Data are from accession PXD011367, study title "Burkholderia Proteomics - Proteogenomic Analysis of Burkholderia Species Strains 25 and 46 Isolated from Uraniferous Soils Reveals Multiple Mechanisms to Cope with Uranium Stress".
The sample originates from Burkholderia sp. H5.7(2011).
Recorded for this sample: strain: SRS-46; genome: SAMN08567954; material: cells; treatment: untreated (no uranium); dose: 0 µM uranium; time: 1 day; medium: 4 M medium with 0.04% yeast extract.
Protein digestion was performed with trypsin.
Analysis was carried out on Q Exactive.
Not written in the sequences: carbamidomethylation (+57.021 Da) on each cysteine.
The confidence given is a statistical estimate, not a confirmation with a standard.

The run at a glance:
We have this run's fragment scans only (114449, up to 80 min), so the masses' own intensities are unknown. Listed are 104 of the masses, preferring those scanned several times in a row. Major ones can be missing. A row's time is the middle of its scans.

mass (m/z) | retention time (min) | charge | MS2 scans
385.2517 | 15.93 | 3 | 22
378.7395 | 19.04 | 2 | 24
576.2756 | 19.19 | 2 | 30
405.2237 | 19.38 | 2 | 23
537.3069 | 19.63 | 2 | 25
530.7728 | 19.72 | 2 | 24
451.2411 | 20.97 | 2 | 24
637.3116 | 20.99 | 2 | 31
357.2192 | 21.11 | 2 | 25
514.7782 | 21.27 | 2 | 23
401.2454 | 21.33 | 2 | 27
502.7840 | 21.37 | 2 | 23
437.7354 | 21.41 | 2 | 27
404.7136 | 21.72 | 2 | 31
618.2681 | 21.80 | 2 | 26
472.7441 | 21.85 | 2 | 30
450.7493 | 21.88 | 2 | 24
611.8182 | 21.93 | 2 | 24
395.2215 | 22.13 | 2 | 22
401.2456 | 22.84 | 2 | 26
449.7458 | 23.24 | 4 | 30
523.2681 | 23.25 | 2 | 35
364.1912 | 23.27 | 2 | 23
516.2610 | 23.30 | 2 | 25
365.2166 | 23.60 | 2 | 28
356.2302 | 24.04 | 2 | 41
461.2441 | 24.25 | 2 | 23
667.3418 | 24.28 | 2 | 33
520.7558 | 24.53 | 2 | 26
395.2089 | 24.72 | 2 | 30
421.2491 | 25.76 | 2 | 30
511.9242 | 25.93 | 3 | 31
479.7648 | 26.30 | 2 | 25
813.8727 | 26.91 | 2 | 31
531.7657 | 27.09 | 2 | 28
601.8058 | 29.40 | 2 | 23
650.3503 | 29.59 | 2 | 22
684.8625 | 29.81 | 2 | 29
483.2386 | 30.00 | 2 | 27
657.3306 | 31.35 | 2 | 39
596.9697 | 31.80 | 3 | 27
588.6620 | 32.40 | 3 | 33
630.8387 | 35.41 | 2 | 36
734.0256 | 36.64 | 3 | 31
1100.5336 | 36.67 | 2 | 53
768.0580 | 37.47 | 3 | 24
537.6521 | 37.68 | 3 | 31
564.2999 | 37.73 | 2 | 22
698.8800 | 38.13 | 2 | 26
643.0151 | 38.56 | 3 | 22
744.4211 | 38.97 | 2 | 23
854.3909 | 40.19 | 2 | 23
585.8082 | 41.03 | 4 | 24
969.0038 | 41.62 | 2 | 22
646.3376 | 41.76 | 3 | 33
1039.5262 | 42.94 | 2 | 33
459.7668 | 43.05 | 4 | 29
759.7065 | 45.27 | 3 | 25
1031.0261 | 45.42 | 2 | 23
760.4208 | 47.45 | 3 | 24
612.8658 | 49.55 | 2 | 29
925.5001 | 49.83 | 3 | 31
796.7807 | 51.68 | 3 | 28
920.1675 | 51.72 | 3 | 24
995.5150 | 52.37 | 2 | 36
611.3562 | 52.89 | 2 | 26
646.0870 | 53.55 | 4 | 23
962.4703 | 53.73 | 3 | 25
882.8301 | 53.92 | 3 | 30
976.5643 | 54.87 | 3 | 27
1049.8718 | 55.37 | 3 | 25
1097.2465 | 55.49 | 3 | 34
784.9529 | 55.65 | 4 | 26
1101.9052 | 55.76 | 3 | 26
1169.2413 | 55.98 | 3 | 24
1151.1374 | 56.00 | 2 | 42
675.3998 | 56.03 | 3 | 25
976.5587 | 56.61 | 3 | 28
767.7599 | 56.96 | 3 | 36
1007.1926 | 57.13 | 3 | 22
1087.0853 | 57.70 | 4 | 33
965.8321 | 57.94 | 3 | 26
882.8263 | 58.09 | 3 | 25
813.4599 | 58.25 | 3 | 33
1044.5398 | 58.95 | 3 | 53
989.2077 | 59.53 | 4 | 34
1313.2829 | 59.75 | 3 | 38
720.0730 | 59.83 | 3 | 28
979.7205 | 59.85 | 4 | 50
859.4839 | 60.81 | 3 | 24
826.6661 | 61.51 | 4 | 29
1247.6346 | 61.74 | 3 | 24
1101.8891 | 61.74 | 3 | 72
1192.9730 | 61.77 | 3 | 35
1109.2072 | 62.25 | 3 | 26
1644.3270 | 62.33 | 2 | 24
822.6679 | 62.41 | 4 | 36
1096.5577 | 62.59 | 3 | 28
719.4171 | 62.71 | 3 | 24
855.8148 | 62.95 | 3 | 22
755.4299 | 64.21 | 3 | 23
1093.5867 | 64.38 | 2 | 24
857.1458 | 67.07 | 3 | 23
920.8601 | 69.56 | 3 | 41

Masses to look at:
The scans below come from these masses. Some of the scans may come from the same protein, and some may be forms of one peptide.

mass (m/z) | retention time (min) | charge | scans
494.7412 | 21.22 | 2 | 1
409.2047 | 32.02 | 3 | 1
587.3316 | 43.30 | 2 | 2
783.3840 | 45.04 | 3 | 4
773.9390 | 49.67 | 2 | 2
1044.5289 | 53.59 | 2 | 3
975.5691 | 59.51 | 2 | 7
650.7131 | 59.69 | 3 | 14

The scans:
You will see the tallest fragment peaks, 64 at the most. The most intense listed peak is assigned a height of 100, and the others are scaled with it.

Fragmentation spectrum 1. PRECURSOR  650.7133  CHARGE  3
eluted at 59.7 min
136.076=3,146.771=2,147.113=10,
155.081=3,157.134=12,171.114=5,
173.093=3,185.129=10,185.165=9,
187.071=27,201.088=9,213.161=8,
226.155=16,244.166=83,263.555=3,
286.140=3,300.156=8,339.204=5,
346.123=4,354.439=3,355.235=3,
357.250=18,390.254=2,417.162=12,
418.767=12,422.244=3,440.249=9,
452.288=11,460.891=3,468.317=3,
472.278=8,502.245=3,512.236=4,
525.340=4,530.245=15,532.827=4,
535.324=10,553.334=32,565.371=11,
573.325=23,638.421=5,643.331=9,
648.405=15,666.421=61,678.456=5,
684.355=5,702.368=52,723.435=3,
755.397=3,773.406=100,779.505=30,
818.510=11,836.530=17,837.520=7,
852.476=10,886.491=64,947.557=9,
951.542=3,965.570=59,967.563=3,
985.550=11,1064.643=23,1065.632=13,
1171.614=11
Fragment annotation: {"147.113": "y1", "157.134": "int. AL-CO", "171.114": "a2", "173.093": "int. AE-CO", "185.129": "int. AL", "185.165": "int. VL-CO", "187.071": "int. GE", "201.088": "int. AE", "213.161": "int. VL", "226.155": "y2-H2O", "244.166": "y2", "286.140": "int. GEV", "300.156": "int. IGE", "339.204": "int. PIGA", "346.123": "int. ETD", "355.235": "int. IGAL", "357.250": "y3", "417.162": "int. AETD", "422.244": "b5-H2O", "440.249": "b5", "452.288": "int. PIGAL", "472.278": "y4", "525.340": "a6", "535.324": "b6-H2O", "553.334": "b6", "565.371": "int. PIGALI", "573.325": "y5", "638.421": "a7", "648.405": "b7-H2O", "666.421": "b7", "684.355": "y6-H2O", "702.368": "y6", "755.397": "y7-H2O", "773.406": "y7", "779.505": "b8", "818.510": "b9-H2O", "836.530": "b9", "886.491": "y8", "947.557": "b10-H2O", "965.570": "b10", "985.550": "y9", "1064.643": "b11", "1171.614": "y11"}
Top candidate: TPIGALIIGEVLAETDLPK
Conf.: 0.99

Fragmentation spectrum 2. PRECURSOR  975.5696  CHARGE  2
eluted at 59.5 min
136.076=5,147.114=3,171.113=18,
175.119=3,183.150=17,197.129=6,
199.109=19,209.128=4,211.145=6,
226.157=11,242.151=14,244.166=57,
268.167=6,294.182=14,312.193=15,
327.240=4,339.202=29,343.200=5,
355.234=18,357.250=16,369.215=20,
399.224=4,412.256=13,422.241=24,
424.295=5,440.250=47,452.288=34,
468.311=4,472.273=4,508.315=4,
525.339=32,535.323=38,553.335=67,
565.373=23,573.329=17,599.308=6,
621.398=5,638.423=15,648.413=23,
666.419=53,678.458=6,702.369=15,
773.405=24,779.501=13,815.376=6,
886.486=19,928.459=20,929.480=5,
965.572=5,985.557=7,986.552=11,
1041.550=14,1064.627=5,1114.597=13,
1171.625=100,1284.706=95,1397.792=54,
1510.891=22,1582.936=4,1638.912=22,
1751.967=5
Same neutral mass as scan 1, at another charge and at about the same time. Shared peaks include that scan's y3, y4, y5, y6, y7, y8, y9 and y11.
Fragment annotation: {"147.114": "y1", "171.113": "a2", "183.150": "int. PI-CO", "199.109": "b2", "211.145": "int. PI", "226.157": "y2-H2O", "242.151": "int. IGA", "244.166": "y2", "268.167": "int. PIG", "294.182": "b3-H2O", "312.193": "b3", "339.202": "int. PIGA", "355.234": "int. IGAL", "357.250": "y3", "369.215": "b4", "399.224": "int. IGEV", "412.256": "a5", "422.241": "b5-H2O", "440.250": "b5", "452.288": "int. PIGAL", "472.273": "y4", "525.339": "a6", "535.323": "b6-H2O", "553.335": "b6", "565.373": "int. PIGALI", "573.329": "y5", "638.423": "a7", "648.413": "b7-H2O", "666.419": "b7", "702.369": "y6", "773.405": "y7", "779.501": "b8", "886.486": "y8", "965.572": "b10", "985.557": "y9", "1064.627": "b11", "1114.597": "y10", "1171.625": "y11", "1284.706": "y12", "1397.792": "y13", "1510.891": "y14", "1638.912": "y16"}
Top candidate: TPIGALIIGEVLAETDLPK
Conf.: 0.99

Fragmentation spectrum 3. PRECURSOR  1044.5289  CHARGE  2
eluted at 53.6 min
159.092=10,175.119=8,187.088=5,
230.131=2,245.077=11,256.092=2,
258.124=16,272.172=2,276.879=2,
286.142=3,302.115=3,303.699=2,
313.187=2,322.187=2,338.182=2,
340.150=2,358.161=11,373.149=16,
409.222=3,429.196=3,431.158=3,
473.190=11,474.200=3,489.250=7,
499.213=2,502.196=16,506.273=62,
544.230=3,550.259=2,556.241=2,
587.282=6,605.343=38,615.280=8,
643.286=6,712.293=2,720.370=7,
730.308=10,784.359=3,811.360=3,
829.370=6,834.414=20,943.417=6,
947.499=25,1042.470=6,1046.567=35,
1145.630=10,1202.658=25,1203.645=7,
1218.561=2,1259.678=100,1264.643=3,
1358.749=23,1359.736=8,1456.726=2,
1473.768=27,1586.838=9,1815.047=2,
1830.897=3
Fragment annotation: {"159.092": "imm W", "175.119": "y1", "230.131": "a2", "245.077": "int. DE", "258.124": "b2", "302.115": "int. WD", "313.187": "int. VGGV", "322.187": "y2", "340.150": "int. DEL-H2O", "358.161": "int. DEL", "373.149": "b3", "409.222": "y3", "431.158": "int. WDE", "473.190": "int. DELD", "474.200": "a4", "489.250": "y4-NH3", "502.196": "b4", "506.273": "y4", "587.282": "a5", "605.343": "y5", "615.280": "b5", "712.293": "b6-H2O", "720.370": "y6", "730.308": "b6", "811.360": "b7-H2O", "829.370": "b7", "834.414": "y7", "943.417": "b9", "947.499": "y8", "1046.567": "y9", "1145.630": "y10", "1202.658": "y11", "1259.678": "y12", "1358.749": "y13", "1473.768": "y14", "1586.838": "y15"}
Top candidate: AWDELDVGGVVINDVPSFR
Conf.: 0.99

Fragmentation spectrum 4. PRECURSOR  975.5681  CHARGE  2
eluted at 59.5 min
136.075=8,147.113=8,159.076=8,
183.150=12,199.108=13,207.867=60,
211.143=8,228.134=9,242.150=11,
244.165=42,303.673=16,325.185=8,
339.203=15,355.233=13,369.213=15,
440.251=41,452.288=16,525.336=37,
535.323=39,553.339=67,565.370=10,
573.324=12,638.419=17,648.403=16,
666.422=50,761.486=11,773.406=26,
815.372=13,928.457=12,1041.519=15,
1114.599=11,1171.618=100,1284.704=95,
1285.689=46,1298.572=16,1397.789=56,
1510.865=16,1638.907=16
The same precursor as scan 2 and at about the same time. Shared peaks include that scan's y2, y5, y7, y10, y11, y12, y13 and y14.
Fragment annotation: {"147.113": "y1", "183.150": "int. PI-CO", "199.108": "b2", "211.143": "int. PI", "242.150": "int. IGA", "244.165": "y2", "339.203": "int. PIGA", "355.233": "int. IGAL", "369.213": "b4", "440.251": "b5", "452.288": "int. PIGAL", "525.336": "a6", "535.323": "b6-H2O", "553.339": "b6", "565.370": "int. PIGALI", "573.324": "y5", "648.403": "b7-H2O", "666.422": "b7", "761.486": "b8-H2O", "773.406": "y7", "1114.599": "y10", "1171.618": "y11", "1284.704": "y12", "1397.789": "y13", "1510.865": "y14"}
Top candidate: TPIGALIIGEVLAETDLPK
Conf.: 0.99

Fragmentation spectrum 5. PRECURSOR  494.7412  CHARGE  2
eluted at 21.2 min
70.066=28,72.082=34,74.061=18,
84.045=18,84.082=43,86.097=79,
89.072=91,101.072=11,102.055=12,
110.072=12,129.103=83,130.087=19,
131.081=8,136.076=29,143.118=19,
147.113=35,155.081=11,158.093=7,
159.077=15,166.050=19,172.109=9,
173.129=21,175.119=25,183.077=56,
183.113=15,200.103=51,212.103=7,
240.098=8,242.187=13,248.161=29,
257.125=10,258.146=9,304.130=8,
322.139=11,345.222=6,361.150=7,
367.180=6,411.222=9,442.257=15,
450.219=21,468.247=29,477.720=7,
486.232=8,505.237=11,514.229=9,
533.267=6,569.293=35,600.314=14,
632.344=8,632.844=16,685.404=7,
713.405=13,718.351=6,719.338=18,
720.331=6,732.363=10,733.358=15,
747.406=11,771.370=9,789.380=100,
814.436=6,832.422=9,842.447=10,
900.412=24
Fragment annotation: {"74.061": "imm T", "84.045": "imm Q-NH3", "84.082": "imm K-NH3", "101.072": "imm Q", "129.103": "y1-H2O", "130.087": "y1-NH3", "136.076": "imm Y", "147.113": "y1", "172.109": "a2", "183.077": "b2-NH3", "200.103": "b2", "240.098": "b3-NH3", "248.161": "y2", "257.125": "b3", "304.130": "int. GYT-H2O", "322.139": "int. GYT", "411.222": "y3", "450.219": "y8-H2O++", "468.247": "y4", "486.232": "precursor-NH3++", "569.293": "y5", "732.363": "y6", "771.370": "y7-H2O", "789.380": "y7", "900.412": "y8-NH3"}
Top candidate: AQGYTGYTK
Conf.: 0.99

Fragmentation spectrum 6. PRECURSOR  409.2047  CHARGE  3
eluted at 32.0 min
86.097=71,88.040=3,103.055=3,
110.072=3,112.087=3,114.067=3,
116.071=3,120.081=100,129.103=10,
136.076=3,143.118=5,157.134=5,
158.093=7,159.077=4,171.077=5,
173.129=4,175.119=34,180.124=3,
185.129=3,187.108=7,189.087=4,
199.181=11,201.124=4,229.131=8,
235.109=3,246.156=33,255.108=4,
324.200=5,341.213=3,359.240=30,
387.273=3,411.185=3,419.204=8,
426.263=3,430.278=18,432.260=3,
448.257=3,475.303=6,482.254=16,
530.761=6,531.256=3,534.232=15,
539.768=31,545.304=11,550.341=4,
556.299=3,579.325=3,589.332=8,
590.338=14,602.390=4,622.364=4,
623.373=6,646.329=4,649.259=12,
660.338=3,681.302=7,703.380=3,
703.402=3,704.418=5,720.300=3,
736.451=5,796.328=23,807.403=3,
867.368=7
Fragment annotation: {"86.097": "imm L/I", "88.040": "imm D", "112.087": "imm R-NH3", "120.081": "imm F", "157.134": "int. AL-CO", "158.093": "y1-NH3", "175.119": "y1", "180.124": "y3++", "185.129": "int. AL", "229.131": "y2-NH3", "235.109": "a2", "246.156": "y2", "359.240": "y3", "419.204": "b3", "430.278": "y4", "482.254": "y8++", "530.761": "y9-H2O++", "531.256": "y9-NH3++", "534.232": "int. DRFD", "539.768": "y9++", "545.304": "y5", "660.338": "y6", "681.302": "b5", "796.328": "b6", "807.403": "y7", "867.368": "b7"}
Top candidate: FDRFDDALAR
Conf.: 0.99

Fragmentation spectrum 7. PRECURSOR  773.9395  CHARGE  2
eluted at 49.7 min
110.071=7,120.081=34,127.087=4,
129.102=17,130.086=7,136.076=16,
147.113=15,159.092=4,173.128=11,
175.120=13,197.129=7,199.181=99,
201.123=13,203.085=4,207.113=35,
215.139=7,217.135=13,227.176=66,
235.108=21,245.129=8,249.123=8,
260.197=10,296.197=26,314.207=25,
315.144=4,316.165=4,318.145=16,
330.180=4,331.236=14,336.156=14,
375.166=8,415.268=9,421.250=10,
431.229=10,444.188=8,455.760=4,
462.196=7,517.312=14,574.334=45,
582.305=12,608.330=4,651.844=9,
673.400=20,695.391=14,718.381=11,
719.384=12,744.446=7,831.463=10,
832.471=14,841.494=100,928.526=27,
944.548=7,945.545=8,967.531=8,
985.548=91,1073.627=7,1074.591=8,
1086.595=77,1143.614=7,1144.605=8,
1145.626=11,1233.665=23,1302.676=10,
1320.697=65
Fragment annotation: {"120.081": "imm F", "129.102": "y1-H2O", "130.086": "y1-NH3", "147.113": "y1", "159.092": "imm W", "173.128": "int. LS-CO", "199.181": "a2", "201.123": "int. LS", "207.113": "int. SF-CO", "227.176": "b2", "235.108": "int. SF", "249.123": "int. FT", "260.197": "y2", "296.197": "b3-H2O", "314.207": "b3", "315.144": "int. GWA", "318.145": "int. SFT-H2O", "331.236": "y3", "336.156": "int. SFT", "421.250": "y8++", "455.760": "y9-H2O++", "517.312": "y4", "574.334": "y5", "582.305": "int. PAVGWA", "608.330": "y12-H2O++", "651.844": "y13-H2O++", "673.400": "y6", "744.446": "y7", "841.494": "y8", "928.526": "y9", "967.531": "y10-H2O", "985.548": "y10", "1086.595": "y11", "1233.665": "y12", "1302.676": "y13-H2O", "1320.697": "y13"}
Top candidate: LLSFTGSPAVGWALK
Conf.: 0.99

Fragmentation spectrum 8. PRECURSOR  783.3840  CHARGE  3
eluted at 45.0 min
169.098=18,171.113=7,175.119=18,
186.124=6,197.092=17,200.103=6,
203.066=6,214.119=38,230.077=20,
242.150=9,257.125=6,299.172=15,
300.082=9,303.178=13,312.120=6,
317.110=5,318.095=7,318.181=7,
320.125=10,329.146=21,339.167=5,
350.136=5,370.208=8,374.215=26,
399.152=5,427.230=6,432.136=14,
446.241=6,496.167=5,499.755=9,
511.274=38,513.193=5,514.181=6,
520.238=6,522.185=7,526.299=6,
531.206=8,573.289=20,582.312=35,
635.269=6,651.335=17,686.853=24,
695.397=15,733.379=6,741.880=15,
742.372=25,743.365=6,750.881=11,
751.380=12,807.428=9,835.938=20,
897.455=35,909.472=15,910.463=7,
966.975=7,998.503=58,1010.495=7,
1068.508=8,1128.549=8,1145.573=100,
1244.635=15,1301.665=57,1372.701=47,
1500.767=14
Fragment annotation: {"171.113": "int. GL", "175.119": "y1", "186.124": "a2", "197.092": "b2-NH3", "200.103": "int. QA", "203.066": "int. DS", "214.119": "b2", "230.077": "int. ND", "242.150": "int. LQ", "257.125": "int. QAG", "299.172": "int. GLQ", "300.082": "int. DSD-H2O", "303.178": "y2", "312.120": "b3-NH3", "317.110": "int. NDS", "318.095": "int. DSD", "318.181": "int. FGL", "320.125": "int. DFG", "329.146": "b3", "350.136": "int. SDF", "370.208": "int. GLQA", "374.215": "y3", "399.152": "b4-NH3", "432.136": "int. NDSD", "446.241": "int. FGLQ", "499.755": "y9++", "511.274": "y4", "513.193": "b5-H2O", "514.181": "b5-NH3", "531.206": "b5", "573.289": "y10++", "582.312": "y5", "651.335": "y12++", "686.853": "y13++", "695.397": "y6", "741.880": "y14-H2O++", "742.372": "y14-NH3++", "750.881": "y14++", "751.380": "y14++ isotope", "807.428": "y15++", "835.938": "y16++", "897.455": "y8", "909.472": "y17++", "966.975": "y18++", "998.503": "y9", "1010.495": "y19++", "1128.549": "y10-NH3", "1145.573": "y10", "1244.635": "y11", "1301.665": "y12", "1372.701": "y13", "1500.767": "y14"}
Top candidate: VNDSDFGLQAGVFTDSLAHAQR
Conf.: 0.99

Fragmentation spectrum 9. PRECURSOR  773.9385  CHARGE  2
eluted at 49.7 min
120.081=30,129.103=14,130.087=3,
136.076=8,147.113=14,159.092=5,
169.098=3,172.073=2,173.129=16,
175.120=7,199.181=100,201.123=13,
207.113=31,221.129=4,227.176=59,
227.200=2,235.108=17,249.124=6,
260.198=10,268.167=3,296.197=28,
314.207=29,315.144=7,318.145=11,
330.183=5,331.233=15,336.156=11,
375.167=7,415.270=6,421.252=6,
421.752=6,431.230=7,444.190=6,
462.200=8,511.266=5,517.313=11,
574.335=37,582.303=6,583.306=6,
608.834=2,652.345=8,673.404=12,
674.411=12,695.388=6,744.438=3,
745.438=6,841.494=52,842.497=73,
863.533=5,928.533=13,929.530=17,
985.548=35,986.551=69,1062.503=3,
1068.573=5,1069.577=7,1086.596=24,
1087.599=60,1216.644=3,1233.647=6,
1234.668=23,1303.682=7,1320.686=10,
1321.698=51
Same precursor as scan 7 and at about the same time. Shared peaks include scan 7's y6, y7, y8, y8++, y9, y10, y11 and y13.
Fragment annotation: {"120.081": "imm F", "129.103": "y1-H2O", "130.087": "y1-NH3", "147.113": "y1", "159.092": "imm W", "169.098": "int. PA", "173.129": "int. LS-CO", "199.181": "a2", "201.123": "int. LS", "207.113": "int. SF-CO", "221.129": "int. FT-CO", "227.176": "b2", "235.108": "int. SF", "249.124": "int. FT", "260.198": "y2", "268.167": "int. PAV", "296.197": "b3-H2O", "314.207": "b3", "315.144": "int. GWA", "318.145": "int. SFT-H2O", "331.233": "y3", "336.156": "int. SFT", "421.252": "y8++", "511.266": "int. PAVGW", "517.313": "y4", "574.335": "y5", "582.303": "int. PAVGWA", "652.345": "y13-NH3++", "673.404": "y6", "744.438": "y7", "841.494": "y8", "928.533": "y9", "985.548": "y10", "1068.573": "y11-H2O", "1069.577": "y11-NH3", "1086.596": "y11", "1216.644": "b12", "1303.682": "y13-NH3", "1320.686": "y13"}
Top candidate: LLSFTGSPAVGWALK
Conf.: 0.99

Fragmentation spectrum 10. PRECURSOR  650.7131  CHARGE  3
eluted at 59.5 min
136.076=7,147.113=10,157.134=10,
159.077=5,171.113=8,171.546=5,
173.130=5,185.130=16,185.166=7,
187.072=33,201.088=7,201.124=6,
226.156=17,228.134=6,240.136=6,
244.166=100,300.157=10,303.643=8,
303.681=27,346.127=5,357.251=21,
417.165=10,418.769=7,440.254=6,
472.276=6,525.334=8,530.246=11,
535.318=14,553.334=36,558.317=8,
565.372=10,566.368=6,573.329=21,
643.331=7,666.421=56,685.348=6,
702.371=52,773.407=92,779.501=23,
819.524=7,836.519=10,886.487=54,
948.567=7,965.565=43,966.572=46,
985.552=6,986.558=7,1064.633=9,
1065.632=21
The same precursor as scan 1 and at about the same time. Shared peaks include that scan's y2, y3, y4, y5, y6, y7, y8 and y9.
Fragment annotation: {"147.113": "y1", "157.134": "int. AL-CO", "159.077": "int. GE-CO", "171.113": "a2", "185.130": "int. AL", "187.072": "int. GE", "201.088": "int. AE", "226.156": "y2-H2O", "244.166": "y2", "300.157": "int. IGE", "346.127": "int. ETD", "357.251": "y3", "417.165": "int. AETD", "440.254": "b5", "472.276": "y4", "535.318": "b6-H2O", "553.334": "b6", "565.372": "int. PIGALI", "573.329": "y5", "666.421": "b7", "685.348": "y6-NH3", "702.371": "y6", "773.407": "y7", "779.501": "b8", "836.519": "b9", "886.487": "y8", "965.565": "b10", "966.572": "b10 isotope", "985.552": "y9", "986.558": "y9 isotope", "1064.633": "b11"}
Top candidate: TPIGALIIGEVLAETDLPK
Conf.: 0.99

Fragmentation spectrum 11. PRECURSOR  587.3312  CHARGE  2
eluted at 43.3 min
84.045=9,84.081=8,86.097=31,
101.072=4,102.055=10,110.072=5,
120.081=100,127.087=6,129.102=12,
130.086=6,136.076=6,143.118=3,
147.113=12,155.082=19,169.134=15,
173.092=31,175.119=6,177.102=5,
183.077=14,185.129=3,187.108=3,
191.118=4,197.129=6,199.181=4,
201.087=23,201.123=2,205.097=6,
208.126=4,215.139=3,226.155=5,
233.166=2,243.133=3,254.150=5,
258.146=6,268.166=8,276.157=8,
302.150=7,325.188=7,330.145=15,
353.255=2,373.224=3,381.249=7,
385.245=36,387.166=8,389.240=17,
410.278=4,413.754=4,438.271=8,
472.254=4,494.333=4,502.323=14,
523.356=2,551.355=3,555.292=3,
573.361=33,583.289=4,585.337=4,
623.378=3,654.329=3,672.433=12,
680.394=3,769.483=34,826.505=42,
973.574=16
Fragment annotation: {"84.045": "imm E-H2O", "84.081": "imm K-NH3", "86.097": "imm L/I", "102.055": "a1", "120.081": "imm F", "127.087": "int. GP-CO", "129.102": "y1-H2O", "130.086": "y1-NH3", "147.113": "y1", "155.082": "int. GP", "169.134": "int. PV-CO", "173.092": "a2", "177.102": "int. FG-CO", "183.077": "b2-H2O", "185.129": "int. AI", "197.129": "int. PV", "201.087": "b2", "205.097": "int. FG", "215.139": "int. LE-CO", "243.133": "int. LE", "254.150": "int. GPV", "258.146": "y2-H2O", "268.166": "int. PVA", "276.157": "y2", "302.150": "int. FGP", "325.188": "int. GPVA", "330.145": "b3-H2O", "381.249": "int. PVAI", "385.245": "y7++", "387.166": "b4-H2O", "389.240": "y3", "413.754": "y8++", "494.333": "int. PVAIL", "502.323": "y4", "573.361": "y5", "583.289": "b6-H2O", "623.378": "int. PVAILE", "654.329": "b7-H2O", "672.433": "y6", "769.483": "y7", "826.505": "y8", "973.574": "y9"}
Top candidate: EAFGPVAILEK
Conf.: 0.99

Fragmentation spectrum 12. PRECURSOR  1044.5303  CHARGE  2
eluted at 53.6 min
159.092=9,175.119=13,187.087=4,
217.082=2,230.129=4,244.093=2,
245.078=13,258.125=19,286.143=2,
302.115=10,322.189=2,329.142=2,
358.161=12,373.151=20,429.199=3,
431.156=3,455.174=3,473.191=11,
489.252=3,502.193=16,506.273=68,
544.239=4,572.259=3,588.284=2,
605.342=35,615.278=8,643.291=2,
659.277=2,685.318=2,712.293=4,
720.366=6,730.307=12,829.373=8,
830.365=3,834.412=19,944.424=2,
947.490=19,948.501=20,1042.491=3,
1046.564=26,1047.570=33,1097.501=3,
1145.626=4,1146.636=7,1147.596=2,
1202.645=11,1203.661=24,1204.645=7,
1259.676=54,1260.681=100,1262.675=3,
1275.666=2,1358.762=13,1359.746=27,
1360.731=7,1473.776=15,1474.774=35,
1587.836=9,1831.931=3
The same precursor as scan 3 and at about the same time. The peaks in common include scan 3's y7, y8, y9, y10, y11, y12, y13 and y14.
Fragment annotation: {"159.092": "imm W", "175.119": "y1", "217.082": "int. DE-CO", "230.129": "a2", "245.078": "int. DE", "258.125": "b2", "302.115": "int. WD", "322.189": "y2", "358.161": "int. DEL", "373.151": "b3", "431.156": "int. WDE", "473.191": "int. DELD", "489.252": "y4-NH3", "502.193": "b4", "506.273": "y4", "544.239": "int. WDEL", "605.342": "y5", "615.278": "b5", "712.293": "b6-H2O", "720.366": "y6", "730.307": "b6", "829.373": "b7", "834.412": "y7", "947.490": "y8", "948.501": "y8 isotope", "1042.491": "b10", "1046.564": "y9", "1047.570": "y9 isotope", "1145.626": "y10", "1202.645": "y11", "1259.676": "y12", "1358.762": "y13", "1473.776": "y14"}
Top candidate: AWDELDVGGVVINDVPSFR
Conf.: 0.99

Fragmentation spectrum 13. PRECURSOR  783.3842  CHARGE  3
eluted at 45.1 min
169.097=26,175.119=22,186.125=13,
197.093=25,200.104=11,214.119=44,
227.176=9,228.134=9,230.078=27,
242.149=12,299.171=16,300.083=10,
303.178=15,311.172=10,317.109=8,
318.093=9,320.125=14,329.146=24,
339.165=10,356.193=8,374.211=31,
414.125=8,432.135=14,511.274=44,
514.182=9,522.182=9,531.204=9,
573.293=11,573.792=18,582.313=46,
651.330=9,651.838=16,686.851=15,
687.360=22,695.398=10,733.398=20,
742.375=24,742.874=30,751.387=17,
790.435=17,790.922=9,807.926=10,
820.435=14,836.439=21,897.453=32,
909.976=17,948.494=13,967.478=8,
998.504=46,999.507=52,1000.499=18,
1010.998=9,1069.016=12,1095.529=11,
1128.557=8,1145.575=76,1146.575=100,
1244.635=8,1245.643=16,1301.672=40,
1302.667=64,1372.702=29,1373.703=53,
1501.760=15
The same precursor as scan 8 and at about the same time. Recurring here: that scan's y9, y10, y10++, y11, y12, y12++, y13 and y13++.
Fragment annotation: {"175.119": "y1", "186.125": "a2", "197.093": "b2-NH3", "200.104": "int. QA", "214.119": "b2", "228.134": "int. AGV", "230.078": "int. ND", "242.149": "int. LQ", "299.171": "int. GLQ", "300.083": "int. DSD-H2O", "303.178": "y2", "317.109": "int. NDS", "318.093": "int. DSD", "320.125": "int. DFG", "329.146": "b3", "356.193": "int. QAGV", "374.211": "y3", "432.135": "int. NDSD", "511.274": "y4", "514.182": "b5-NH3", "531.204": "b5", "573.293": "y10++", "582.313": "y5", "651.330": "y12++", "686.851": "y13++", "695.398": "y6", "742.375": "y14-NH3++", "742.874": "y14-NH3++ isotope", "897.453": "y8", "998.504": "y9", "999.507": "y9 isotope", "1128.557": "y10-NH3", "1145.575": "y10", "1146.575": "y10 isotope", "1244.635": "y11", "1301.672": "y12", "1302.667": "y12 isotope", "1372.702": "y13"}
Top candidate: VNDSDFGLQAGVFTDSLAHAQR
Conf.: 0.99

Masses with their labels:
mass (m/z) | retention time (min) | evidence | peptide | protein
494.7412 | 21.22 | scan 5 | AQGYTGYTK | Aldehyde dehydrogenase (A0AAW3MLF4)
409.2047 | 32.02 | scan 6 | FDRFDDALAR | a variant or close relative of Aldehyde dehydrogenase (A0AAW3MLF4)
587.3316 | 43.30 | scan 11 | EAFGPVAILEK | Aldehyde dehydrogenase (A0AAW3MLF4)
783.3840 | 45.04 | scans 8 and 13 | VNDSDFGLQAGVFTDSLAHAQR | Aldehyde dehydrogenase (A0AAW3MLF4)
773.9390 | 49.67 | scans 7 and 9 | LLSFTGSPAVGWALK | Aldehyde dehydrogenase (A0AAW3MLF4)
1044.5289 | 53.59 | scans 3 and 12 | AWDELDVGGVVINDVPSFR | Aldehyde dehydrogenase (A0AAW3MLF4)
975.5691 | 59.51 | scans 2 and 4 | TPIGALIIGEVLAETDLPK | Aldehyde dehydrogenase (A0AAW3MLF4)
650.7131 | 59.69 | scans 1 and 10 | TPIGALIIGEVLAETDLPK | Aldehyde dehydrogenase (A0AAW3MLF4)

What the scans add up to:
- Scans 1, 2, 3, 4, 5, 6, 7, 8, 9, 10, 11, 12 and 13: 7 peptides of Aldehyde dehydrogenase (WJ96_14970, A0AAW3MLF4, Burkholderia ubonensis) or of its close relatives.